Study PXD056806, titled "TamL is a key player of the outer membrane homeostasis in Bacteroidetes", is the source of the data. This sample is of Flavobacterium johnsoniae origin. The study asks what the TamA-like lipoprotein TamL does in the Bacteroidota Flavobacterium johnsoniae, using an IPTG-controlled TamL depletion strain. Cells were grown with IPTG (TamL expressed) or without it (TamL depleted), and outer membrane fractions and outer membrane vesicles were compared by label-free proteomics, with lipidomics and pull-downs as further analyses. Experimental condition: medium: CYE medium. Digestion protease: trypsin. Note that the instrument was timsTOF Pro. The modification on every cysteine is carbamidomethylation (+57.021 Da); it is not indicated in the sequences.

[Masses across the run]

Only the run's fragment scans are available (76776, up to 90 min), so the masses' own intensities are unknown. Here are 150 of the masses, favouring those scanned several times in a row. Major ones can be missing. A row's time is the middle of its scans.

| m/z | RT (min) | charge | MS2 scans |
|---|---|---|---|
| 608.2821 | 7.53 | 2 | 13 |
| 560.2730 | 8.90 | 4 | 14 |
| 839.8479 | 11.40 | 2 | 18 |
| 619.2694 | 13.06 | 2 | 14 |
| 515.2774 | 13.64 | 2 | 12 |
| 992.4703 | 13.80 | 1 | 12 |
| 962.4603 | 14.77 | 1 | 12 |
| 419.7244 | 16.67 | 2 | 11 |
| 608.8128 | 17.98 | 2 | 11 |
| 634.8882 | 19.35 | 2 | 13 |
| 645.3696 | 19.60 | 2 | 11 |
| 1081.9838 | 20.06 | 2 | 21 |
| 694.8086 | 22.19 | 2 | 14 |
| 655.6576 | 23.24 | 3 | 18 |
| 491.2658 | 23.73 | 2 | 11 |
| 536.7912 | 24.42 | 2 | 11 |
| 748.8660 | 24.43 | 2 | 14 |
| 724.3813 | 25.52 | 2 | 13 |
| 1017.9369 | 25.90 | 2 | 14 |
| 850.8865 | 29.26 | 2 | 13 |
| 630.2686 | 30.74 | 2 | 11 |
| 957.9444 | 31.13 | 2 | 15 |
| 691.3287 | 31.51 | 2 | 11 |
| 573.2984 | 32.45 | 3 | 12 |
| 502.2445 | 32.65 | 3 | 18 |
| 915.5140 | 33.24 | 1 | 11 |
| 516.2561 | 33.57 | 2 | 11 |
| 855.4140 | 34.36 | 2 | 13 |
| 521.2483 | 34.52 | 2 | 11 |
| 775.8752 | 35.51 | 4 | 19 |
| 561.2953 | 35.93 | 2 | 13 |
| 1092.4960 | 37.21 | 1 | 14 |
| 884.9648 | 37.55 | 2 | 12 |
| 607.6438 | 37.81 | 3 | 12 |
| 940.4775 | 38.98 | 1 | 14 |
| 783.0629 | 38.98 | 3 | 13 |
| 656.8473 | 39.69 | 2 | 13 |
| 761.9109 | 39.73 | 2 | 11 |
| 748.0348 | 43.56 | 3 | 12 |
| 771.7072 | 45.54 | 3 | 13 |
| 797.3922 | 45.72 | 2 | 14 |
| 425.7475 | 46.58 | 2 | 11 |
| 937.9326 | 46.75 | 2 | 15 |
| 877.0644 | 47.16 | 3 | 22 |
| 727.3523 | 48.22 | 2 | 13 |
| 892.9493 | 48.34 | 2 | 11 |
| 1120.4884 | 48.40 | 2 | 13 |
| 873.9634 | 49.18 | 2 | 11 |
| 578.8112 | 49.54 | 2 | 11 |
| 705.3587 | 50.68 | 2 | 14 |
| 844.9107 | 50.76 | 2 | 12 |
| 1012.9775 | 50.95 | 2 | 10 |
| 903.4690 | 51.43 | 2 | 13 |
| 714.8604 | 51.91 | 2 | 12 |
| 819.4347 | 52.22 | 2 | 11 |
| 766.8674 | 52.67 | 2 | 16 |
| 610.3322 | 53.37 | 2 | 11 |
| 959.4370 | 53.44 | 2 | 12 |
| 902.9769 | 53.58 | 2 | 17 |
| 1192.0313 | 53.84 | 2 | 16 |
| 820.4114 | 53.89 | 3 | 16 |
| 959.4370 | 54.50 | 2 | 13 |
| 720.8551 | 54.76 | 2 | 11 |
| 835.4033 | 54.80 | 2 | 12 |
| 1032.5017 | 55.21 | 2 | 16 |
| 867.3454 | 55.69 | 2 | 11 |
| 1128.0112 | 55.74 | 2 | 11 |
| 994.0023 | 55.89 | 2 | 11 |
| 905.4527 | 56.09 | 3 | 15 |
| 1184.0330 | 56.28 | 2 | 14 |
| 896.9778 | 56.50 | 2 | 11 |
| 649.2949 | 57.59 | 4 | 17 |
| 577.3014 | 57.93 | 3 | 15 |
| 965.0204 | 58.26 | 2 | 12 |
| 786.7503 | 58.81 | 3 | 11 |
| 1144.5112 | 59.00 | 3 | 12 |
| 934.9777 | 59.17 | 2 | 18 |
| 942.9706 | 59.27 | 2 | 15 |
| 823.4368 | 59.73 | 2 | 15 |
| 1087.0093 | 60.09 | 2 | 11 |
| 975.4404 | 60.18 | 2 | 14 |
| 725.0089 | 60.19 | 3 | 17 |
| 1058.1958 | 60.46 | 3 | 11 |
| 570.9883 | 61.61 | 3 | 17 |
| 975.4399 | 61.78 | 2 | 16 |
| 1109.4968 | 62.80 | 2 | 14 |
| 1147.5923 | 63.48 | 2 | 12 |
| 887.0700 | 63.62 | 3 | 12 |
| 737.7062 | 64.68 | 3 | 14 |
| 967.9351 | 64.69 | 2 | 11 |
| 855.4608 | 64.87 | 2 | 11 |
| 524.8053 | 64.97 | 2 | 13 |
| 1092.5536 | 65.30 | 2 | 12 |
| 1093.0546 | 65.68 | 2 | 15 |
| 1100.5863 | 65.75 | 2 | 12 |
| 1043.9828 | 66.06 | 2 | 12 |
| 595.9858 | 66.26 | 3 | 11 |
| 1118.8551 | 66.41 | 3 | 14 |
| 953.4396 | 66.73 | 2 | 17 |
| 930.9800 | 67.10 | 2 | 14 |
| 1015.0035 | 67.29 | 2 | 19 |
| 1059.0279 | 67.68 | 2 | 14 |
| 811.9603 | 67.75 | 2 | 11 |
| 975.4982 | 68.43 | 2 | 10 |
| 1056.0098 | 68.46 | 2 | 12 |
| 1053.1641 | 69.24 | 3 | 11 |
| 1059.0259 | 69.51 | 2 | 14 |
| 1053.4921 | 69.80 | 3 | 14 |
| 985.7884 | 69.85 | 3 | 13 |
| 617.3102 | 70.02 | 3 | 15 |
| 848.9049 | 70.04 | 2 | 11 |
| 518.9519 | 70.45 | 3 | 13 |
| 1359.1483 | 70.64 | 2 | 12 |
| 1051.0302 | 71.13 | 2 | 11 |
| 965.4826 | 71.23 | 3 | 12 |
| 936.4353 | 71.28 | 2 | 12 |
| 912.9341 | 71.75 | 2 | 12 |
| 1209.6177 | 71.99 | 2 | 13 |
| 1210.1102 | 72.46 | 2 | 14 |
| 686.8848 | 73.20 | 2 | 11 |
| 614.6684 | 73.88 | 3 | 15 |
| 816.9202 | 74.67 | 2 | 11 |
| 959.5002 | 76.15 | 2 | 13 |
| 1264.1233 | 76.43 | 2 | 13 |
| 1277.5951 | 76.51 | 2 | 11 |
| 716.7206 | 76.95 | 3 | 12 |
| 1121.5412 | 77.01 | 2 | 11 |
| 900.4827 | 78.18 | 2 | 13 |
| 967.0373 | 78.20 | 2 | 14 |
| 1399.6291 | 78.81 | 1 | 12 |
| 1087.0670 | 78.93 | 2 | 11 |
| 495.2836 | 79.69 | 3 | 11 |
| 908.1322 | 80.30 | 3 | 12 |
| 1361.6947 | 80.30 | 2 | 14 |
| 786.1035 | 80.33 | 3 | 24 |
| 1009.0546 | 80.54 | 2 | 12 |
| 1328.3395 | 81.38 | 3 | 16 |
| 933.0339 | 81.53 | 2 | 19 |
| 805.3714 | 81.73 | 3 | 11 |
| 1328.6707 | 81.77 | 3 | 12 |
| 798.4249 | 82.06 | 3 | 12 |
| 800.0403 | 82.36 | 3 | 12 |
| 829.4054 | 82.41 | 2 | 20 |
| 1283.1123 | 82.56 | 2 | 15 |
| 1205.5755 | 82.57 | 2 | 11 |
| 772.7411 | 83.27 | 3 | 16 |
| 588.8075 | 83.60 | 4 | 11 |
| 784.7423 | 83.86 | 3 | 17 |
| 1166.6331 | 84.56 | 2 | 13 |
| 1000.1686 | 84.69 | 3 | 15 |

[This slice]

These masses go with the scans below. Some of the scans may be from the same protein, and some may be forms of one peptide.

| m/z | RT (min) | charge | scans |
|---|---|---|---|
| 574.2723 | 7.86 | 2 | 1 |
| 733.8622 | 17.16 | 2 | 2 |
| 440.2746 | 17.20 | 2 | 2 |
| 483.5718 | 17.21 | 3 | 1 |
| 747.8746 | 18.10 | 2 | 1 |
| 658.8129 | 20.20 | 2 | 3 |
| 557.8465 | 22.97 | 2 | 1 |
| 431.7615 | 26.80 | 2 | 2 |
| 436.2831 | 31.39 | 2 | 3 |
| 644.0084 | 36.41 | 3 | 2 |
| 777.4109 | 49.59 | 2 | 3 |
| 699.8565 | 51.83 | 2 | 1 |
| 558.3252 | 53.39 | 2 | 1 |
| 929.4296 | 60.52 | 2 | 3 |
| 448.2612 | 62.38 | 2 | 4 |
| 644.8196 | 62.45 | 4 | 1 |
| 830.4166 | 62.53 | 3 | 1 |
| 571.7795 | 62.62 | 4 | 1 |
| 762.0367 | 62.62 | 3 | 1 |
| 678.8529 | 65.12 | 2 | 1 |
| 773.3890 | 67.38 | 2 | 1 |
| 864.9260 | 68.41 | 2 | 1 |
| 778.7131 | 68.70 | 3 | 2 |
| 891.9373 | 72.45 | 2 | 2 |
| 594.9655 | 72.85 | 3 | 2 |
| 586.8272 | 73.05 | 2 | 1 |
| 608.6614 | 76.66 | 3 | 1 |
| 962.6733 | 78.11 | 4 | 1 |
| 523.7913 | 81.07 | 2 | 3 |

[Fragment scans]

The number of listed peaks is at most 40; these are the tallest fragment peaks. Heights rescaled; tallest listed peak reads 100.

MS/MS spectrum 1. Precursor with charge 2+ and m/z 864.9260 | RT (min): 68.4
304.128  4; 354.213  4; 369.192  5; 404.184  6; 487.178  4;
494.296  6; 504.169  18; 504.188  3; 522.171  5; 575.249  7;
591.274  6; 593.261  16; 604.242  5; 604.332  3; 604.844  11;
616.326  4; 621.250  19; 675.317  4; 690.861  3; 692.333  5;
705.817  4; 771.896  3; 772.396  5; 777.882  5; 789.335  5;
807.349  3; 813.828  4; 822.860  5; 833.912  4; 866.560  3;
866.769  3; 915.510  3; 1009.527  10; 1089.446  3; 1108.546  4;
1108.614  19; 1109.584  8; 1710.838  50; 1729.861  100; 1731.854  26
Likeliest peptide: EGYGDVVSANDKVTFK, very likely, 90%
From: Lipoprotein (SAMN05444388_105166, A0A1M5NY67)
Annotated peaks: 494.296 (y4); 1009.527 (y9); 604.332 (y11^2); 771.896 (y14^2); 621.250 (b6); 807.349 (b8); 504.169 (b5-18); 789.335 (b8-18); 1089.446 (b11-18); 772.396 (y14^2 iso1)

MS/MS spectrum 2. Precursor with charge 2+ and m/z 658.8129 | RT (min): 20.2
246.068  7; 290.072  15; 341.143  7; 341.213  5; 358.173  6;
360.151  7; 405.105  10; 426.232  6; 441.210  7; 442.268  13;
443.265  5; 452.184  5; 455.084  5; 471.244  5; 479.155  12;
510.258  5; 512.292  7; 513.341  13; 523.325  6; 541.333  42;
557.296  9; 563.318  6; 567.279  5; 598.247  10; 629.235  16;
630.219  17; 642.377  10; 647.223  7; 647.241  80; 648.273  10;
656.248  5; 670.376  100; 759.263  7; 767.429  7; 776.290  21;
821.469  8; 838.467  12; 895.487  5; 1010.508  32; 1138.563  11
Likeliest peptide: KAEIVEPAGDQC, near certain, 99%
From: Lipoprotein (SAMN05444388_105166, A0A1M5NY67)
Annotated peaks: 479.155 (y4); 647.241 (y6); 776.290 (y7); 442.268 (b4); 541.333 (b5); 670.376 (b6); 767.429 (b7); 838.467 (b8); 895.487 (b9); 1010.508 (b10); 1138.563 (b11); 405.105 (y3-17); 629.235 (y6-18); 630.219 (y6-17); 759.263 (y7-17); 523.325 (b5-18); 513.341 (a5); 642.377 (a6); 341.143 (PAGD internal); 471.244 (EIVE internal)

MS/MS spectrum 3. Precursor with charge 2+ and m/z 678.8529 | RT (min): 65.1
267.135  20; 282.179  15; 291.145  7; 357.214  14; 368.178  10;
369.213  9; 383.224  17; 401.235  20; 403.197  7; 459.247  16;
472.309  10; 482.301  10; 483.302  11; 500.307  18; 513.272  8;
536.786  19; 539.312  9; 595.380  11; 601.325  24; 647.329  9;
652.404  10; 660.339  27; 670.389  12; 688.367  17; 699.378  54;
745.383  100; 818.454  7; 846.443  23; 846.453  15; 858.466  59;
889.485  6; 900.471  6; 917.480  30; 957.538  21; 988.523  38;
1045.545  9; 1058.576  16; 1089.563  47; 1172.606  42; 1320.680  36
Likeliest peptide: not identified
Some peaks fit a peptide that may have been co-isolated: LSVTVIGSPITDR/2 at m/z 679.39, with 500.307 (b5); 688.367 (y6); 745.383 (y7); 858.466 (y8); 957.538 (y9)

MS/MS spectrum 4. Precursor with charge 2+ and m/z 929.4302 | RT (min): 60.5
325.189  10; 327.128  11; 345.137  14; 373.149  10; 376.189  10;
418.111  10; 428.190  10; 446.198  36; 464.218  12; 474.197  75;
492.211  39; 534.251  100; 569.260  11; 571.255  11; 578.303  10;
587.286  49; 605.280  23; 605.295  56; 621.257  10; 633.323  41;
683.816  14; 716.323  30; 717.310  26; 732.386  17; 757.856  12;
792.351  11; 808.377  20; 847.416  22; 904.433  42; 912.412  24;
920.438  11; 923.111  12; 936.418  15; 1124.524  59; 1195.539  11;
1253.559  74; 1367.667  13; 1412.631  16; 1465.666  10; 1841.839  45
Likeliest peptide: ENTFIEGYGDVVSANDK, near certain, 99%
From: Lipoprotein (SAMN05444388_105166, A0A1M5NY67)
Annotated peaks: 376.189 (y3); 534.251 (y5); 633.323 (y6); 732.386 (y7); 847.416 (y8); 904.433 (y9); 1124.524 (y11); 1253.559 (y12); 683.816 (y13^2); 345.137 (b3); 492.211 (b4); 605.295 (b5); 327.128 (b3-18); 474.197 (b4-18); 587.286 (b5-18); 716.323 (b6-18); 717.310 (b6-17); 936.418 (b8-18); 1465.666 (b14-17); 920.438 (precursor-18^2)

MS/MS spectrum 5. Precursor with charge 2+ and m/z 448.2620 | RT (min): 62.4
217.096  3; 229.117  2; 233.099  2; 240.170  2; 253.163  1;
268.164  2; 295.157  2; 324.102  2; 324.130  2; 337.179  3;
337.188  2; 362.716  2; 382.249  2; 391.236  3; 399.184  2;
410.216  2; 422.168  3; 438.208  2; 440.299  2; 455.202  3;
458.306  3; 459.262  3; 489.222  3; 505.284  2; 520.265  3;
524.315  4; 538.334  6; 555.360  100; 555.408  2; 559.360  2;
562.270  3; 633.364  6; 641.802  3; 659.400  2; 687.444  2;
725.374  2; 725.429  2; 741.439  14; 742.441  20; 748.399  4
Likeliest peptide: GPWPGILR, very likely, 90%
From: RagB/SusD domain protein (Fjoh_4433, A5FBI4)
Annotated peaks: 458.306 (y4); 555.360 (y5); 741.439 (y6); 438.208 (b4); 440.299 (y4-18); 538.334 (y5-17); 362.716 (y6-17^2); 410.216 (a4); 268.164 (PGI internal)

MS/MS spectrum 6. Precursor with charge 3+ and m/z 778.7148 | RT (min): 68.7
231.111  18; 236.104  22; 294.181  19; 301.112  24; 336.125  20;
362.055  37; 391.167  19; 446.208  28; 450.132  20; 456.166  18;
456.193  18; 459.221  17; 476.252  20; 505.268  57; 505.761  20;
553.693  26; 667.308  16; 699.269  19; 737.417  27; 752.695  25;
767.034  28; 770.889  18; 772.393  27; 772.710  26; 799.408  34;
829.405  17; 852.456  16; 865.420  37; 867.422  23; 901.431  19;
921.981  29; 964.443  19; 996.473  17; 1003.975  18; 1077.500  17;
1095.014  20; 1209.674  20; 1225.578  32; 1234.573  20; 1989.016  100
Likeliest peptide: ENTFIEGYGDVVSAN[+0.9840]DKVTFK, likely, 75% / another sequence or form, long shot, 25%
From: Lipoprotein (SAMN05444388_105166, A0A1M5NY67), if the peptide is right
Annotated peaks: 294.181 (y2); 737.417 (y6); 852.456 (y7); 505.761 (y9^2); 772.393 (y14^2); 865.420 (y16^2); 772.710 (precursor-18^3)

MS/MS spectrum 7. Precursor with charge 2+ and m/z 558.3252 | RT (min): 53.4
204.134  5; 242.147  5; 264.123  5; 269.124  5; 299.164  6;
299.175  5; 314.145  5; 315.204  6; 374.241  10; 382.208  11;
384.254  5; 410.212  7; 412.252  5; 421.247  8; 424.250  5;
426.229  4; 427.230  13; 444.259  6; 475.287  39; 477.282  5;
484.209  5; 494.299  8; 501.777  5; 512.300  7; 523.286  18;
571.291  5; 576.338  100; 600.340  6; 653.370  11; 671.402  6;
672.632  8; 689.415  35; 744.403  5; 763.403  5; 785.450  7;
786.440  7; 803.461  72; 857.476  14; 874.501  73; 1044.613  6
Likeliest peptide: AGLANITTGLGK, near certain, 99%
From: RagB/SusD domain protein (Fjoh_4433, A5FBI4)
Annotated peaks: 204.134 (y2); 374.241 (y4); 475.287 (y5); 576.338 (y6); 689.415 (y7); 803.461 (y8); 874.501 (y9); 494.299 (y10^2); 1044.613 (y11); 242.147 (b3); 427.230 (b5); 671.402 (y7-18); 785.450 (y8-18); 786.440 (y8-17); 857.476 (y9-17); 523.286 (b6-17)

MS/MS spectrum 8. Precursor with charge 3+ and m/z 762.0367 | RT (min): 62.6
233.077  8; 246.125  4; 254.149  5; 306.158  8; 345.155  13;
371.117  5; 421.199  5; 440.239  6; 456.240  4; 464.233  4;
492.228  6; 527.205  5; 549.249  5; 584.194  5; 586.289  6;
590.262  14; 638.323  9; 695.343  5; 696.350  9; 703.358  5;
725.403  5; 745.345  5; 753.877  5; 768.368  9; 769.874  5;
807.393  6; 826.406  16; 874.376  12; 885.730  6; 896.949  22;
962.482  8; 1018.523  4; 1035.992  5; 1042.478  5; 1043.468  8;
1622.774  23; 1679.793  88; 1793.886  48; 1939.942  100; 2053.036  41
Likeliest peptide: ACLFLGSGSVIHGLHGEQDMR, near certain, 99%
From: NADH dehydrogenase subunit L (nuoL, A5FKJ6)
Annotated peaks: 306.158 (y2); 549.249 (y4); 1042.478 (y9); 590.262 (y10^2); 696.350 (y12^2); 768.368 (y14^2); 1622.774 (y15); 1679.793 (y16); 896.949 (y17^2); 1939.942 (y18); 2053.036 (y19); 345.155 (b3); 492.228 (b4); 1018.523 (y19-17^2); 464.233 (a4)

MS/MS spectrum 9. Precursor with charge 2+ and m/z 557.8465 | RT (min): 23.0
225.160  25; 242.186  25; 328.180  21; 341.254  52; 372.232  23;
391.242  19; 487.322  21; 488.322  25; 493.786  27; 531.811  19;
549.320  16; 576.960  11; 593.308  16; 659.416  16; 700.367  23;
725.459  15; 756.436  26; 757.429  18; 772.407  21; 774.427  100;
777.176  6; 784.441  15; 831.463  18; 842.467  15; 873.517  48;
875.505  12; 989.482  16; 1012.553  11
Likeliest peptide: LKVDIVGKDK, very likely, 90%
From: Lipoprotein (SAMN05444388_105166, A0A1M5NY67)
Annotated peaks: 659.416 (y6); 774.427 (y7); 873.517 (y8); 242.186 (b2); 341.254 (b3); 725.459 (b7); 756.436 (y7-18); 225.160 (b2-17)

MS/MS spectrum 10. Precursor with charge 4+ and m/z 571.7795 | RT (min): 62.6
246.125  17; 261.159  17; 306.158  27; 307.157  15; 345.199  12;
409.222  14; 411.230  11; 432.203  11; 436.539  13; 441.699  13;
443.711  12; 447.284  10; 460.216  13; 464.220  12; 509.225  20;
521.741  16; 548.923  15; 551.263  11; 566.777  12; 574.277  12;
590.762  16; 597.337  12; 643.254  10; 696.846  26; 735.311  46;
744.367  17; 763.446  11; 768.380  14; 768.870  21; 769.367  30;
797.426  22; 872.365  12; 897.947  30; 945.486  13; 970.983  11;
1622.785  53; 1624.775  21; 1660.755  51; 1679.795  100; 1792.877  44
The same neutral mass as scan 8, in a different charge state and at about the same time. Shared peaks include scan 8's y2, y14^2, y15 and y16.
Likeliest peptide: ACLFLGSGSVIHGLHGEQDMR, very likely, 90%
From: NADH dehydrogenase subunit L (nuoL, A5FKJ6)
Annotated peaks: 306.158 (y2); 735.311 (y6); 872.365 (y7); 521.741 (y9^2); 768.380 (y14^2); 1622.785 (y15); 1679.795 (y16); 1792.877 (y17)

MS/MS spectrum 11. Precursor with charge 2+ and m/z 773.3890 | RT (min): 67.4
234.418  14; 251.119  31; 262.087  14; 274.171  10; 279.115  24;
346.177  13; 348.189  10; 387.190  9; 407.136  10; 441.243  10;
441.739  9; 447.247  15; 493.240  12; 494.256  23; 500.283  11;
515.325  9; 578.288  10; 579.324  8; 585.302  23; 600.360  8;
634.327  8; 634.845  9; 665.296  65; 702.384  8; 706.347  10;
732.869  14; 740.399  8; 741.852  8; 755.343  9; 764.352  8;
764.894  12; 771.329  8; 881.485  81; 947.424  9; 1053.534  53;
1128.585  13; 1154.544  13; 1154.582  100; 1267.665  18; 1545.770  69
Likeliest peptide: FMITGDPGQVDLPR, very likely, 90%
From: PhoH-like protein (SAMN05444388_12114, A0A1M7FNI2)
Annotated peaks: 500.283 (y4); 881.485 (y8); 441.243 (y8^2); 1053.534 (y10); 1154.582 (y11); 1267.665 (y12); 634.327 (y12^2); 279.115 (b2); 665.296 (b6); 947.424 (b9); 251.119 (a2); 1545.770 (precursor); 346.177 (MIT internal); 387.190 (ITGD internal)

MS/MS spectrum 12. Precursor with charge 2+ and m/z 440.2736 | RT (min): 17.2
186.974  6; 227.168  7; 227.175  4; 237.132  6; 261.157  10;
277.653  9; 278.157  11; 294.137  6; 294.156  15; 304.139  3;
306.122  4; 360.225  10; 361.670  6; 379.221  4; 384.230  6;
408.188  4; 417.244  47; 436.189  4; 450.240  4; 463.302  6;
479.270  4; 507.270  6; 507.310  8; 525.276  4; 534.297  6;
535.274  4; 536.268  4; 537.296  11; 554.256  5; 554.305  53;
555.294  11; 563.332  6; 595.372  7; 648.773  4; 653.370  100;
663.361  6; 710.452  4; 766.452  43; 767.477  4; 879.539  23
Likeliest peptide: ILVHGVGGK, near certain, 99%
From: PhoH-like protein (SAMN05444388_12114, A0A1M7FNI2)
Annotated peaks: 261.157 (y3); 360.225 (y4); 417.244 (y5); 554.305 (y6); 277.653 (y6^2); 653.370 (y7); 766.452 (y8); 227.175 (b2); 463.302 (b4); 879.539 (precursor); 294.156 (VHG internal)

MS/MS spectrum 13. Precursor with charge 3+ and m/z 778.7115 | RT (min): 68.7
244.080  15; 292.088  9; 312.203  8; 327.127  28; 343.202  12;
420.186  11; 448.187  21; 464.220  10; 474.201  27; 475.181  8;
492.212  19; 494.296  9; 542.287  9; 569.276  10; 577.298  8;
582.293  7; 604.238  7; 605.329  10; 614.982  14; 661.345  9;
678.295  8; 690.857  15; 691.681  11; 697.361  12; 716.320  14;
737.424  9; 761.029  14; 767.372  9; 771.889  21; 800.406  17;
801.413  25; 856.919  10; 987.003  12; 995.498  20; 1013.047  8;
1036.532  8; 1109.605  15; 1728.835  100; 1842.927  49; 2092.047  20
Likeliest peptide: ENTFIEGYGDVVSAN[+0.9840]DKVTFK, very likely, 85% / another sequence or form, long shot, 15%
From: Lipoprotein (SAMN05444388_105166, A0A1M5NY67)
Annotated peaks: 494.296 (y4); 737.424 (y6); 1109.605 (y10); 690.857 (y13^2); 1842.927 (y17); 995.498 (y18^2); 492.212 (b4); 856.919 (y16-17^2); 327.127 (b3-18); 474.201 (b4-18); 475.181 (b4-17); 716.320 (b6-18); 464.220 (a4); 343.202 (DKV internal)

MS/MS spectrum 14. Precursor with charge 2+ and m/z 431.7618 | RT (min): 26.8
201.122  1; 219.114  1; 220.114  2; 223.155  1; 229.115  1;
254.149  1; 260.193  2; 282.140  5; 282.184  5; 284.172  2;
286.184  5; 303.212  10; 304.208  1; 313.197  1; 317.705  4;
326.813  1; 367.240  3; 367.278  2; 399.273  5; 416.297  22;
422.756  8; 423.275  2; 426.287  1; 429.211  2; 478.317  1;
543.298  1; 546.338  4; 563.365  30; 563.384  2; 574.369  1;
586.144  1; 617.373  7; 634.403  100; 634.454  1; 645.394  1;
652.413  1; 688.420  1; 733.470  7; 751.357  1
Likeliest peptide: EVAFLKR, near certain, 99%
From: Lipoprotein (SAMN05444388_105166, A0A1M5NY67)
Annotated peaks: 303.212 (y2); 416.297 (y3); 563.365 (y4); 282.184 (y4^2); 634.403 (y5); 317.705 (y5^2); 733.470 (y6); 367.240 (y6^2); 229.115 (b2); 286.184 (y2-17); 399.273 (y3-17); 546.338 (y4-17); 617.373 (y5-17); 429.211 (b4-18); 201.122 (a2); 422.756 (precursor-18^2); 219.114 (AF internal)

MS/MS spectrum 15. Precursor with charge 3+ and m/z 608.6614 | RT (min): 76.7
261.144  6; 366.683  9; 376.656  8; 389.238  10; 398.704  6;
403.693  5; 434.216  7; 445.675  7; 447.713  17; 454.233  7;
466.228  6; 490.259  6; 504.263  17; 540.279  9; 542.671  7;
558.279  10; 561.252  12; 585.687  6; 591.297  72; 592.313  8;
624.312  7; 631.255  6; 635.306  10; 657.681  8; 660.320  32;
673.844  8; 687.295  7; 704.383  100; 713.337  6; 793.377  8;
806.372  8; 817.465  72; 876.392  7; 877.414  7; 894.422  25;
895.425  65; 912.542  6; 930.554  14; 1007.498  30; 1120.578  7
Likeliest peptide: TSKDEVYALILSDLEK, near certain, 99%
From: RagB/SusD domain protein (Fjoh_4433, A5FBI4)
Annotated peaks: 389.238 (y3); 504.263 (y4); 591.297 (y5); 704.383 (y6); 817.465 (y7); 930.554 (y8); 561.252 (b5); 660.320 (b6); 894.422 (b8); 447.713 (b8^2); 1007.498 (b9); 1120.578 (b10); 912.542 (y8-18)

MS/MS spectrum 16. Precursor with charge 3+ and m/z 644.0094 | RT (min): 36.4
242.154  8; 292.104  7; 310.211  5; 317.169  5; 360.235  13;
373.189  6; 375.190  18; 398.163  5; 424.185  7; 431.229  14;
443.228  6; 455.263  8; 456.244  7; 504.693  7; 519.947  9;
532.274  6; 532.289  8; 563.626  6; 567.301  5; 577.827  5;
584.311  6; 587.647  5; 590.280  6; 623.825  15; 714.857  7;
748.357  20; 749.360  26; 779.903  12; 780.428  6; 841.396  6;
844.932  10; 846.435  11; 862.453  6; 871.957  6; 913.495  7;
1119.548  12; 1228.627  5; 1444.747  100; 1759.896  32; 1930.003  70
Likeliest peptide: AVAMLPTKQELSEGDKGR, near certain, 99%
From: RagB/SusD domain protein (Fjoh_4433, A5FBI4)
Annotated peaks: 360.235 (y3); 532.289 (y5); 748.357 (y7); 431.229 (y8^2); 623.825 (y11^2); 1444.747 (y13); 844.932 (y15^2); 563.626 (y15^3); 1759.896 (y16); 242.154 (b3); 373.189 (b4); 1228.627 (y11-18); 871.957 (y16-17^2); 1930.003 (precursor); 455.263 (PTKQ internal)

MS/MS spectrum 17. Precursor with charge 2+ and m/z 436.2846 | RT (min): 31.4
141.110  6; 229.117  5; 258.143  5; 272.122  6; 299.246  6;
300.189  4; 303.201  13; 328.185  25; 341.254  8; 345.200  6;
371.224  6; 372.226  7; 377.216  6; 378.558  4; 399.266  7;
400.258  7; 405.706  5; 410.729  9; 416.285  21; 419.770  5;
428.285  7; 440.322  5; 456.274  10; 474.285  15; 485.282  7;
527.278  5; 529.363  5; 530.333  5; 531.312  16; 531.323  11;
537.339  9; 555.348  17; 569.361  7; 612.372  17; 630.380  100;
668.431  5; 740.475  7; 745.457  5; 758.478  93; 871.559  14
Against scan 9, the neutral mass is about 243.12 Da lighter. Recurring here: scan 9's b3. Moved by the same mass: scan 9's y6 to 416.285 (y4 here), y7 to 531.312 (y5 here), y8 to 630.380 (y6 here).
Likeliest peptide: LKVDIVGK, near certain, 99%
From: Lipoprotein (SAMN05444388_105166, A0A1M5NY67)
Annotated peaks: 303.201 (y3); 416.285 (y4); 531.312 (y5); 630.380 (y6); 758.478 (y7); 341.254 (b3); 456.274 (b4); 569.361 (b5); 668.431 (b6); 612.372 (y6-18); 371.224 (y7-17^2); 428.285 (a4); 871.559 (precursor); 229.117 (DI internal); 328.185 (VDI internal)

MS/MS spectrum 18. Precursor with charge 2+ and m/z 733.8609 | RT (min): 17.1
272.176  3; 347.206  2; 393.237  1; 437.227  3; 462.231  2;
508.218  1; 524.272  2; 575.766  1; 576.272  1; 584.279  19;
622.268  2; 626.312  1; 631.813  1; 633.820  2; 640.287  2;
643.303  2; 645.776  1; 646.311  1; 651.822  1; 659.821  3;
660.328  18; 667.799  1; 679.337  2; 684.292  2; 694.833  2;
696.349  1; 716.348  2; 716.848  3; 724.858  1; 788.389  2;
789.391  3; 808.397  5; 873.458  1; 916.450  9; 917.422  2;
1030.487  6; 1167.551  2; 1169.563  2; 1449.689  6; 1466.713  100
Likeliest peptide: WLHNGAQPTDTAR, near certain, 99%
From: Small ribosomal subunit protein bS16 (rpsP, A5FKD9)
Annotated peaks: 347.206 (y3); 462.231 (y4); 660.328 (y6); 788.389 (y7); 916.450 (y9); 1030.487 (y10); 1167.551 (y11); 584.279 (y11^2); 437.227 (b3); 679.337 (b6); 643.303 (y6-17); 575.766 (y11-17^2); 631.813 (y12-18^2); 789.391 (b7-18); 272.176 (a2); 724.858 (precursor-18^2); 1466.713 (precursor); 576.272 (y11-17^2 iso1)

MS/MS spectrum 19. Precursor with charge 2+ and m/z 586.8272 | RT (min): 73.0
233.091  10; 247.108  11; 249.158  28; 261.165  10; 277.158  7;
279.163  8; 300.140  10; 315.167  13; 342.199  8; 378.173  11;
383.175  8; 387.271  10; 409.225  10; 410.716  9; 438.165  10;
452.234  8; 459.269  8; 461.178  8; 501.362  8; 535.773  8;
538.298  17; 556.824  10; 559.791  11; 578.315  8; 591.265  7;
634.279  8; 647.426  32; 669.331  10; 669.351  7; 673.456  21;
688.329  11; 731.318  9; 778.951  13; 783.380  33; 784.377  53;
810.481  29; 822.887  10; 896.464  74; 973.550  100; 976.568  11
Likeliest peptide: AQYYFILVR, near certain, 99%
From: RagB/SusD domain protein (Fjoh_4433, A5FBI4)
Annotated peaks: 387.271 (y3); 647.426 (y5); 810.481 (y6); 973.550 (y7); 578.315 (precursor-17^2)

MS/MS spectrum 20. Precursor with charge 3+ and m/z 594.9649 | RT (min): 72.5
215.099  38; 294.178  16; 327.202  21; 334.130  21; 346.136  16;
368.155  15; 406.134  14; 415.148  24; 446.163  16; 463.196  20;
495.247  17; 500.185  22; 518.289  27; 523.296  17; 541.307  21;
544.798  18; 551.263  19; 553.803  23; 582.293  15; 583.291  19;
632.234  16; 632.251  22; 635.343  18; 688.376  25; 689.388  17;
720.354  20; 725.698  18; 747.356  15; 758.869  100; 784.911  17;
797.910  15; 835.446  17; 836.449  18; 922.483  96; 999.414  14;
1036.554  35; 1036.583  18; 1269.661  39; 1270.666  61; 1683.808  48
Likeliest peptide: VDNGQYALSFFHSIGK, near certain, 99%
From: RagB/SusD domain protein (Fjoh_4433, A5FBI4)
Annotated peaks: 541.307 (y5); 688.376 (y6); 835.446 (y7); 922.483 (y8); 518.289 (y9^2); 553.803 (y10^2); 1269.661 (y11); 635.343 (y11^2); 784.911 (y14^2); 1683.808 (y15); 215.099 (b2); 523.296 (y5-18); 544.798 (y10-18^2); 368.155 (b4-18); 463.196 (NGQY internal); 836.449 (y7 iso1)

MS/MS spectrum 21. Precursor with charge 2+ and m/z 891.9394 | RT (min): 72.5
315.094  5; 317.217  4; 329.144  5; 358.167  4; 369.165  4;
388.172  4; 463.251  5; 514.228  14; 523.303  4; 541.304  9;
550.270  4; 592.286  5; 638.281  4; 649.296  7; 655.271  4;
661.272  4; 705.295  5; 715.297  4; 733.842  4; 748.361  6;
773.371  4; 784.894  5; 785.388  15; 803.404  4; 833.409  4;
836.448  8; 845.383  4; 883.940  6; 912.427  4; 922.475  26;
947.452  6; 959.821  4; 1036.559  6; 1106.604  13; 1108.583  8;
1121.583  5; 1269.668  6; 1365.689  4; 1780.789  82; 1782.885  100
The same neutral mass as scan 20, in a different charge state and at about the same time. Recurring here: scan 20's y5, y8, y11 and y14^2.
Likeliest peptide: VDNGQYALSFFHSIGK, very likely, 90%
From: RagB/SusD domain protein (Fjoh_4433, A5FBI4)
Annotated peaks: 317.217 (y3); 541.304 (y5); 922.475 (y8); 1106.604 (y10); 1269.668 (y11); 784.894 (y14^2); 329.144 (b3); 514.228 (b5); 733.842 (b13^2); 523.303 (y5-18); 833.409 (y15-18^2); 1782.885 (precursor)

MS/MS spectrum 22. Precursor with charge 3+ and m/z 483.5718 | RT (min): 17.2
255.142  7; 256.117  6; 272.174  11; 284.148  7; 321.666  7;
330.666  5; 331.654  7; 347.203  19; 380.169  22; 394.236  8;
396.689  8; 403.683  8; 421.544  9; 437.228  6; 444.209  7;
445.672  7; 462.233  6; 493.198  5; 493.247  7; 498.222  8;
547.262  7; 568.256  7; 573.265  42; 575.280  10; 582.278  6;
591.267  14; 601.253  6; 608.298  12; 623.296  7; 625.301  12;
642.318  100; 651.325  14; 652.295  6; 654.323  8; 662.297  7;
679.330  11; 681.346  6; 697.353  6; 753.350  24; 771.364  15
Compared with scan 18, this peptide measures about 18.01 Da lighter. The peaks in common include scan 18's b3, b6, y3 and y4. Moved by the same mass, divided by the ion's charge: that scan's y6 to 642.318, y11^2 to 575.280.
Likeliest peptide: WLHNGAQPT[-18.0106]DTAR, likely, 80% / WLHNGAQPTD[-18.0106]TAR, long shot, 5%
From: Small ribosomal subunit protein bS16 (rpsP, A5FKD9)
Annotated peaks, assuming the first: 347.203 (y3); 462.233 (y4); 642.318 (y6); 321.666 (y6^2); 575.280 (y11^2); 421.544 (y12^3); 437.228 (b3); 608.298 (b5); 679.330 (b6); 625.301 (y6-17); 753.350 (y7-17); 498.222 (y10-17^2); 623.296 (y12-17^2); 591.267 (b5-17); 662.297 (b6-17); 331.654 (b6-17^2); 444.209 (b8-17^2); 272.174 (a2); 380.169 (HNGA internal)

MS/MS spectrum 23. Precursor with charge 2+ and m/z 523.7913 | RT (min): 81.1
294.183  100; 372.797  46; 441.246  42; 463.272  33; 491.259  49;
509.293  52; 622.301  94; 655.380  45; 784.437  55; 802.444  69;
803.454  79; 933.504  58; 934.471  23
Likeliest peptide: LMFLTFFK, near certain, 99%
From: NADH dehydrogenase subunit L (nuoL, A5FKJ6)
Annotated peaks: 294.183 (y2); 441.246 (y3); 655.380 (y5); 802.444 (y6); 933.504 (y7); 784.437 (y6-18)

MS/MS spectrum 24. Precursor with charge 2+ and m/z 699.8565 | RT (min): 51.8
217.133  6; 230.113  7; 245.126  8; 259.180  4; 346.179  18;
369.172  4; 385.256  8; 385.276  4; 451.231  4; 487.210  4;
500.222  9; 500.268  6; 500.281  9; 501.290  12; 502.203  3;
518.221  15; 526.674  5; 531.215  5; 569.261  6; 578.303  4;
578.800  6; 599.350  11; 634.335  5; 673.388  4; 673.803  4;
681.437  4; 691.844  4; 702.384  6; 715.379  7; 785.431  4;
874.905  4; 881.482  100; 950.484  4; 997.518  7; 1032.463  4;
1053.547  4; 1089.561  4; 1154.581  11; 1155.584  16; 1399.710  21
Against scan 11, the neutral mass is about 147.07 Da lighter. The peaks in common include that scan's y4, y8, y11 and y12^2.
Likeliest peptide: MITGDPGQVDLPR, near certain, 99%
From: PhoH-like protein (SAMN05444388_12114, A0A1M7FNI2)
Annotated peaks: 385.256 (y3); 500.281 (y4); 599.350 (y5); 881.482 (y8); 1154.581 (y11); 634.335 (y12^2); 346.179 (b3)

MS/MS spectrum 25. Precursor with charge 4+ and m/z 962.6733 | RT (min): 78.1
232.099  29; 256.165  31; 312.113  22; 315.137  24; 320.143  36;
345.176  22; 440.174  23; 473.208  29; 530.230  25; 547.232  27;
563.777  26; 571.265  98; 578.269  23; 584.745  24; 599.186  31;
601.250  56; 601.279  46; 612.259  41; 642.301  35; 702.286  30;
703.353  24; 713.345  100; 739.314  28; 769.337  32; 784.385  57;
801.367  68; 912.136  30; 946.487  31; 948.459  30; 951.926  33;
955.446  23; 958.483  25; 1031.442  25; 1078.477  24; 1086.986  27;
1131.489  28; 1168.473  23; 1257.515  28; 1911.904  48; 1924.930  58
Likeliest peptide: AEADAIAAASATEEAATEEVAEAAEEAPAAEENNETTEA, toss-up, 60% / another sequence or form, toss-up, 40%
From: Small ribosomal subunit protein bS16 (rpsP, A5FKD9), if the peptide is right
Annotated peaks: 320.143 (y3); 571.265 (b6); 642.301 (b7); 713.345 (b8); 784.385 (b9); 1257.515 (y12-18); 440.174 (b5-18); 256.165 (AIA internal); 612.259 (PAAEEN internal)

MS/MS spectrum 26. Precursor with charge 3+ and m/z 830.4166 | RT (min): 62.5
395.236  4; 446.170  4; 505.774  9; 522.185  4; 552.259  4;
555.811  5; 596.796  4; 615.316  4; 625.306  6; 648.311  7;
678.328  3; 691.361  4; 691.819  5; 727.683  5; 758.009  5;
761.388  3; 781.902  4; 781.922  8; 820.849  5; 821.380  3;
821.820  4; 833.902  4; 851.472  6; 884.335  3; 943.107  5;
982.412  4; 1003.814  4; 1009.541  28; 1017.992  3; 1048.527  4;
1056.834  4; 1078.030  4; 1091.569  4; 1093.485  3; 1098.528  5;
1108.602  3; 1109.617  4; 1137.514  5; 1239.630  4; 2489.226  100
Likeliest peptide: RENTFIEGYGDVVSANDKVTFK, very likely, 90%
From: Lipoprotein (SAMN05444388_105166, A0A1M5NY67)
Annotated peaks: 395.236 (y3); 851.472 (y7); 1009.541 (y9); 1108.602 (y10); 648.311 (b5); 761.388 (b6); 1098.528 (b20^2); 1091.569 (y10-17); 1093.485 (b9-17); 2489.226 (precursor)

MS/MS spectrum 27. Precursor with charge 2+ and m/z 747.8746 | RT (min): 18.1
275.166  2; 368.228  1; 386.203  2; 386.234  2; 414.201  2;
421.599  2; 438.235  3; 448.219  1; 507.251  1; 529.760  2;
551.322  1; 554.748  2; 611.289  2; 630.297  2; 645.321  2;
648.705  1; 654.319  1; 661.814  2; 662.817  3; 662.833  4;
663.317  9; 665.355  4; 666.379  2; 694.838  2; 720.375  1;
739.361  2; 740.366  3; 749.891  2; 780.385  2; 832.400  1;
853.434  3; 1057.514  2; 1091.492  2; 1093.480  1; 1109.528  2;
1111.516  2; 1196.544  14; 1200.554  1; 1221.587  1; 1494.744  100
Likeliest peptide: KGLSEKGIGM[+15.9949]SDEK, toss-up, 60% / another sequence or form, toss-up, 40%
From: 3-oxoacyl-[acyl-carrier-protein] synthase-3 (SAMN05444388_101847, A0A1M6PZH4), if the peptide is right
Annotated peaks: 1109.528 (y10); 1196.544 (y11); 386.234 (b4); 1091.492 (y10-18); 368.228 (b4-18); 739.361 (precursor-17^2); 1494.744 (precursor)

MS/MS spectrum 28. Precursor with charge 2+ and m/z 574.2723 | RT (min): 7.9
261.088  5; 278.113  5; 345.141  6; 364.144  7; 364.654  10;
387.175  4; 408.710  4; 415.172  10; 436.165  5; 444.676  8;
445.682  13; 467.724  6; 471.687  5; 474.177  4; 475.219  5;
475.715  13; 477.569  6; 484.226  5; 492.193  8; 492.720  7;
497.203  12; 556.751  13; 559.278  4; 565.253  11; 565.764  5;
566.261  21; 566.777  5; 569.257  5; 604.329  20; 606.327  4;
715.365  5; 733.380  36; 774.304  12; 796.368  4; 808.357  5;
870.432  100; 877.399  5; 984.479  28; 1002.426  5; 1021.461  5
Likeliest peptide: YNHETENLK, near certain, 99%
From: 3-oxoacyl-[acyl-carrier-protein] synthase-3 (SAMN05444388_101847, A0A1M6PZH4)
Annotated peaks: 604.329 (y5); 870.432 (y7); 984.479 (y8); 278.113 (b2); 415.172 (b3); 774.304 (b6); 444.676 (b7^2); 715.365 (y6-18); 484.226 (y8-17^2); 261.088 (b2-17); 436.165 (b7-17^2); 387.175 (a3); 565.764 (precursor-17^2); 345.141 (TEN internal)

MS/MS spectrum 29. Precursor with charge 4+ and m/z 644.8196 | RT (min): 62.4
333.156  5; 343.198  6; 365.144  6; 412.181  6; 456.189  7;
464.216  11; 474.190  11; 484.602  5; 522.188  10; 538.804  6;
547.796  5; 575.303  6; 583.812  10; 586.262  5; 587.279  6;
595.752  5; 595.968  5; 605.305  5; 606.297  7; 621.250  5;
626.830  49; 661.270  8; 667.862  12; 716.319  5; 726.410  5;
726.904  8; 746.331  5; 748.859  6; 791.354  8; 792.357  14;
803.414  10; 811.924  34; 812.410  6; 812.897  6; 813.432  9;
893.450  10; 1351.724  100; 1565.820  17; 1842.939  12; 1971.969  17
Relative to scan 4, this peptide measures about 718.40 Da heavier. Moved by the same mass: that scan's y6 to 1351.724 (y12 here), y8 to 1565.820 (y14 here), y11 to 1842.939 (y17 here), y12 to 1971.969 (y18 here).
Likeliest peptide: ENTFIEGYGDVVSANDKVTFKDK, very likely, 90%
From: Lipoprotein (SAMN05444388_105166, A0A1M5NY67)
Annotated peaks: 547.796 (y9^2); 626.830 (y11^2); 1351.724 (y12); 1565.820 (y14); 811.924 (y15^2); 893.450 (y16^2); 595.968 (y16^3); 1842.939 (y17); 1971.969 (y18); 791.354 (b7); 803.414 (y15-17^2); 587.279 (b5-18); 716.319 (b6-18); 343.198 (DKV internal)

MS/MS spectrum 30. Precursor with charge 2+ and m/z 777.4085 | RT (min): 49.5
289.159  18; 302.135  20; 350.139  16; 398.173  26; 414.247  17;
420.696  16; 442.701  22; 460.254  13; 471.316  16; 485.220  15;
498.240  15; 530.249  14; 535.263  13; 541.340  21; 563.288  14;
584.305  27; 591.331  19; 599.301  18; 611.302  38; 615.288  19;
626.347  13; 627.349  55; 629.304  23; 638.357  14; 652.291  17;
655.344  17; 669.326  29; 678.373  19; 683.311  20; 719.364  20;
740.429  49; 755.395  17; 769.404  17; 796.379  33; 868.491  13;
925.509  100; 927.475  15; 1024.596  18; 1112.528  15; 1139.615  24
Likeliest peptide: AETIDVGQIPQGTPK, near certain, 99%
From: DUF1573 domain-containing protein (SAMN05444388_102546, A0A1M5JI38)
Annotated peaks: 627.349 (y6); 740.429 (y7); 868.491 (y8); 925.509 (y9); 1024.596 (y10); 1139.615 (y11); 302.135 (b3); 530.249 (b5); 629.304 (b6); 927.475 (b9); 611.302 (b6-18); 796.379 (b8-18)

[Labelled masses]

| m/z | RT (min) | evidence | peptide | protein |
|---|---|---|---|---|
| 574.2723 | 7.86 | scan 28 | YNHETENLK | 3-oxoacyl-[acyl-carrier-protein] synthase-3 (A0A1M6PZH4) |
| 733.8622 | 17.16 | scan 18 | WLHNGAQPTDTAR | rpsP |
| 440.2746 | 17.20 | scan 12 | ILVHGVGGK | PhoH-like protein (A0A1M7FNI2) |
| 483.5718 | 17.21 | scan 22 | WLHNGAQPT[-18.0106]DTAR (site uncertain) | rpsP |
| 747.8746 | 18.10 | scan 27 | KGLSEKGIGM[+15.9949]SDEK (uncertain) | 3-oxoacyl-[acyl-carrier-protein] synthase-3 (A0A1M6PZH4), if the peptide is right |
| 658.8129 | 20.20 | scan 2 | KAEIVEPAGDQC | Lipoprotein (A0A1M5NY67) |
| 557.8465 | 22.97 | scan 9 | LKVDIVGKDK | Lipoprotein (A0A1M5NY67) |
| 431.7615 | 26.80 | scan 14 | EVAFLKR | Lipoprotein (A0A1M5NY67) |
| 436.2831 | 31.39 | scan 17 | LKVDIVGK | Lipoprotein (A0A1M5NY67) |
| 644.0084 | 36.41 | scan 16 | AVAMLPTKQELSEGDKGR | RagB/SusD domain protein (A5FBI4) |
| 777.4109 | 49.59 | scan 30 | AETIDVGQIPQGTPK | DUF1573 domain-containing protein (A0A1M5JI38) |
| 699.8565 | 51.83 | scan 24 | MITGDPGQVDLPR | PhoH-like protein (A0A1M7FNI2) |
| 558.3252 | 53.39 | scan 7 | AGLANITTGLGK | RagB/SusD domain protein (A5FBI4) |
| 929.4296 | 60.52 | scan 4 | ENTFIEGYGDVVSANDK | Lipoprotein (A0A1M5NY67) |
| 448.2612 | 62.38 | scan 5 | GPWPGILR | RagB/SusD domain protein (A5FBI4) |
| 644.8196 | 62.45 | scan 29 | ENTFIEGYGDVVSANDKVTFKDK | Lipoprotein (A0A1M5NY67) |
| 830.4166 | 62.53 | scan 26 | RENTFIEGYGDVVSANDKVTFK | Lipoprotein (A0A1M5NY67) |
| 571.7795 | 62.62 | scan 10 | ACLFLGSGSVIHGLHGEQDMR | nuoL |
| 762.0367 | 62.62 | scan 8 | ACLFLGSGSVIHGLHGEQDMR | nuoL |
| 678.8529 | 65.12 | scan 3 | unknown | - |
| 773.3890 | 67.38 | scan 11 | FMITGDPGQVDLPR | PhoH-like protein (A0A1M7FNI2) |
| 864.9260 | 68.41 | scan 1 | EGYGDVVSANDKVTFK | Lipoprotein (A0A1M5NY67) |
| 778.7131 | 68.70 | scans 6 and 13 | ENTFIEGYGDVVSAN[+0.9840]DKVTFK | Lipoprotein (A0A1M5NY67) |
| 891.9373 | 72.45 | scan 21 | VDNGQYALSFFHSIGK | RagB/SusD domain protein (A5FBI4) |
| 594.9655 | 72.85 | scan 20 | VDNGQYALSFFHSIGK | RagB/SusD domain protein (A5FBI4) |
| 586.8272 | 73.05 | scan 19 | AQYYFILVR | RagB/SusD domain protein (A5FBI4) |
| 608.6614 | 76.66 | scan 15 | TSKDEVYALILSDLEK | RagB/SusD domain protein (A5FBI4) |
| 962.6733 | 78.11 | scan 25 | AEADAIAAASATEEAATEEVAEAAEEAPAAEENNETTEA (uncertain) | rpsP, if the peptide is right |
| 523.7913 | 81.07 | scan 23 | LMFLTFFK | nuoL |

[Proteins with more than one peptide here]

- Scans 1, 2, 4, 9, 13, 14, 17, 26 and 29: 9 peptides of Lipoprotein (SAMN05444388_105166, A0A1M5NY67). These scans cover residues 36-47, 73-82 and 112-141 of its 160 residues. Scan 6 may belong here too.
- Scans 5, 7, 15, 16, 19, 20 and 21: 6 peptides of RagB/SusD domain protein (Fjoh_4433, A5FBI4). These scans cover residues 111-118, 148-156, 179-212, 411-422 and 450-465 of its 494 residues.
- Scans 8, 10 and 23: 2 peptides of NADH dehydrogenase subunit L (nuoL, A5FKJ6). These scans cover residues 344-364 and 431-438 of its 627 residues.
- Scans 11, 12 and 24: 3 peptides of PhoH-like protein (SAMN05444388_12114, A0A1M7FNI2). These scans cover residues 97-105 and 254-267 of its 316 residues.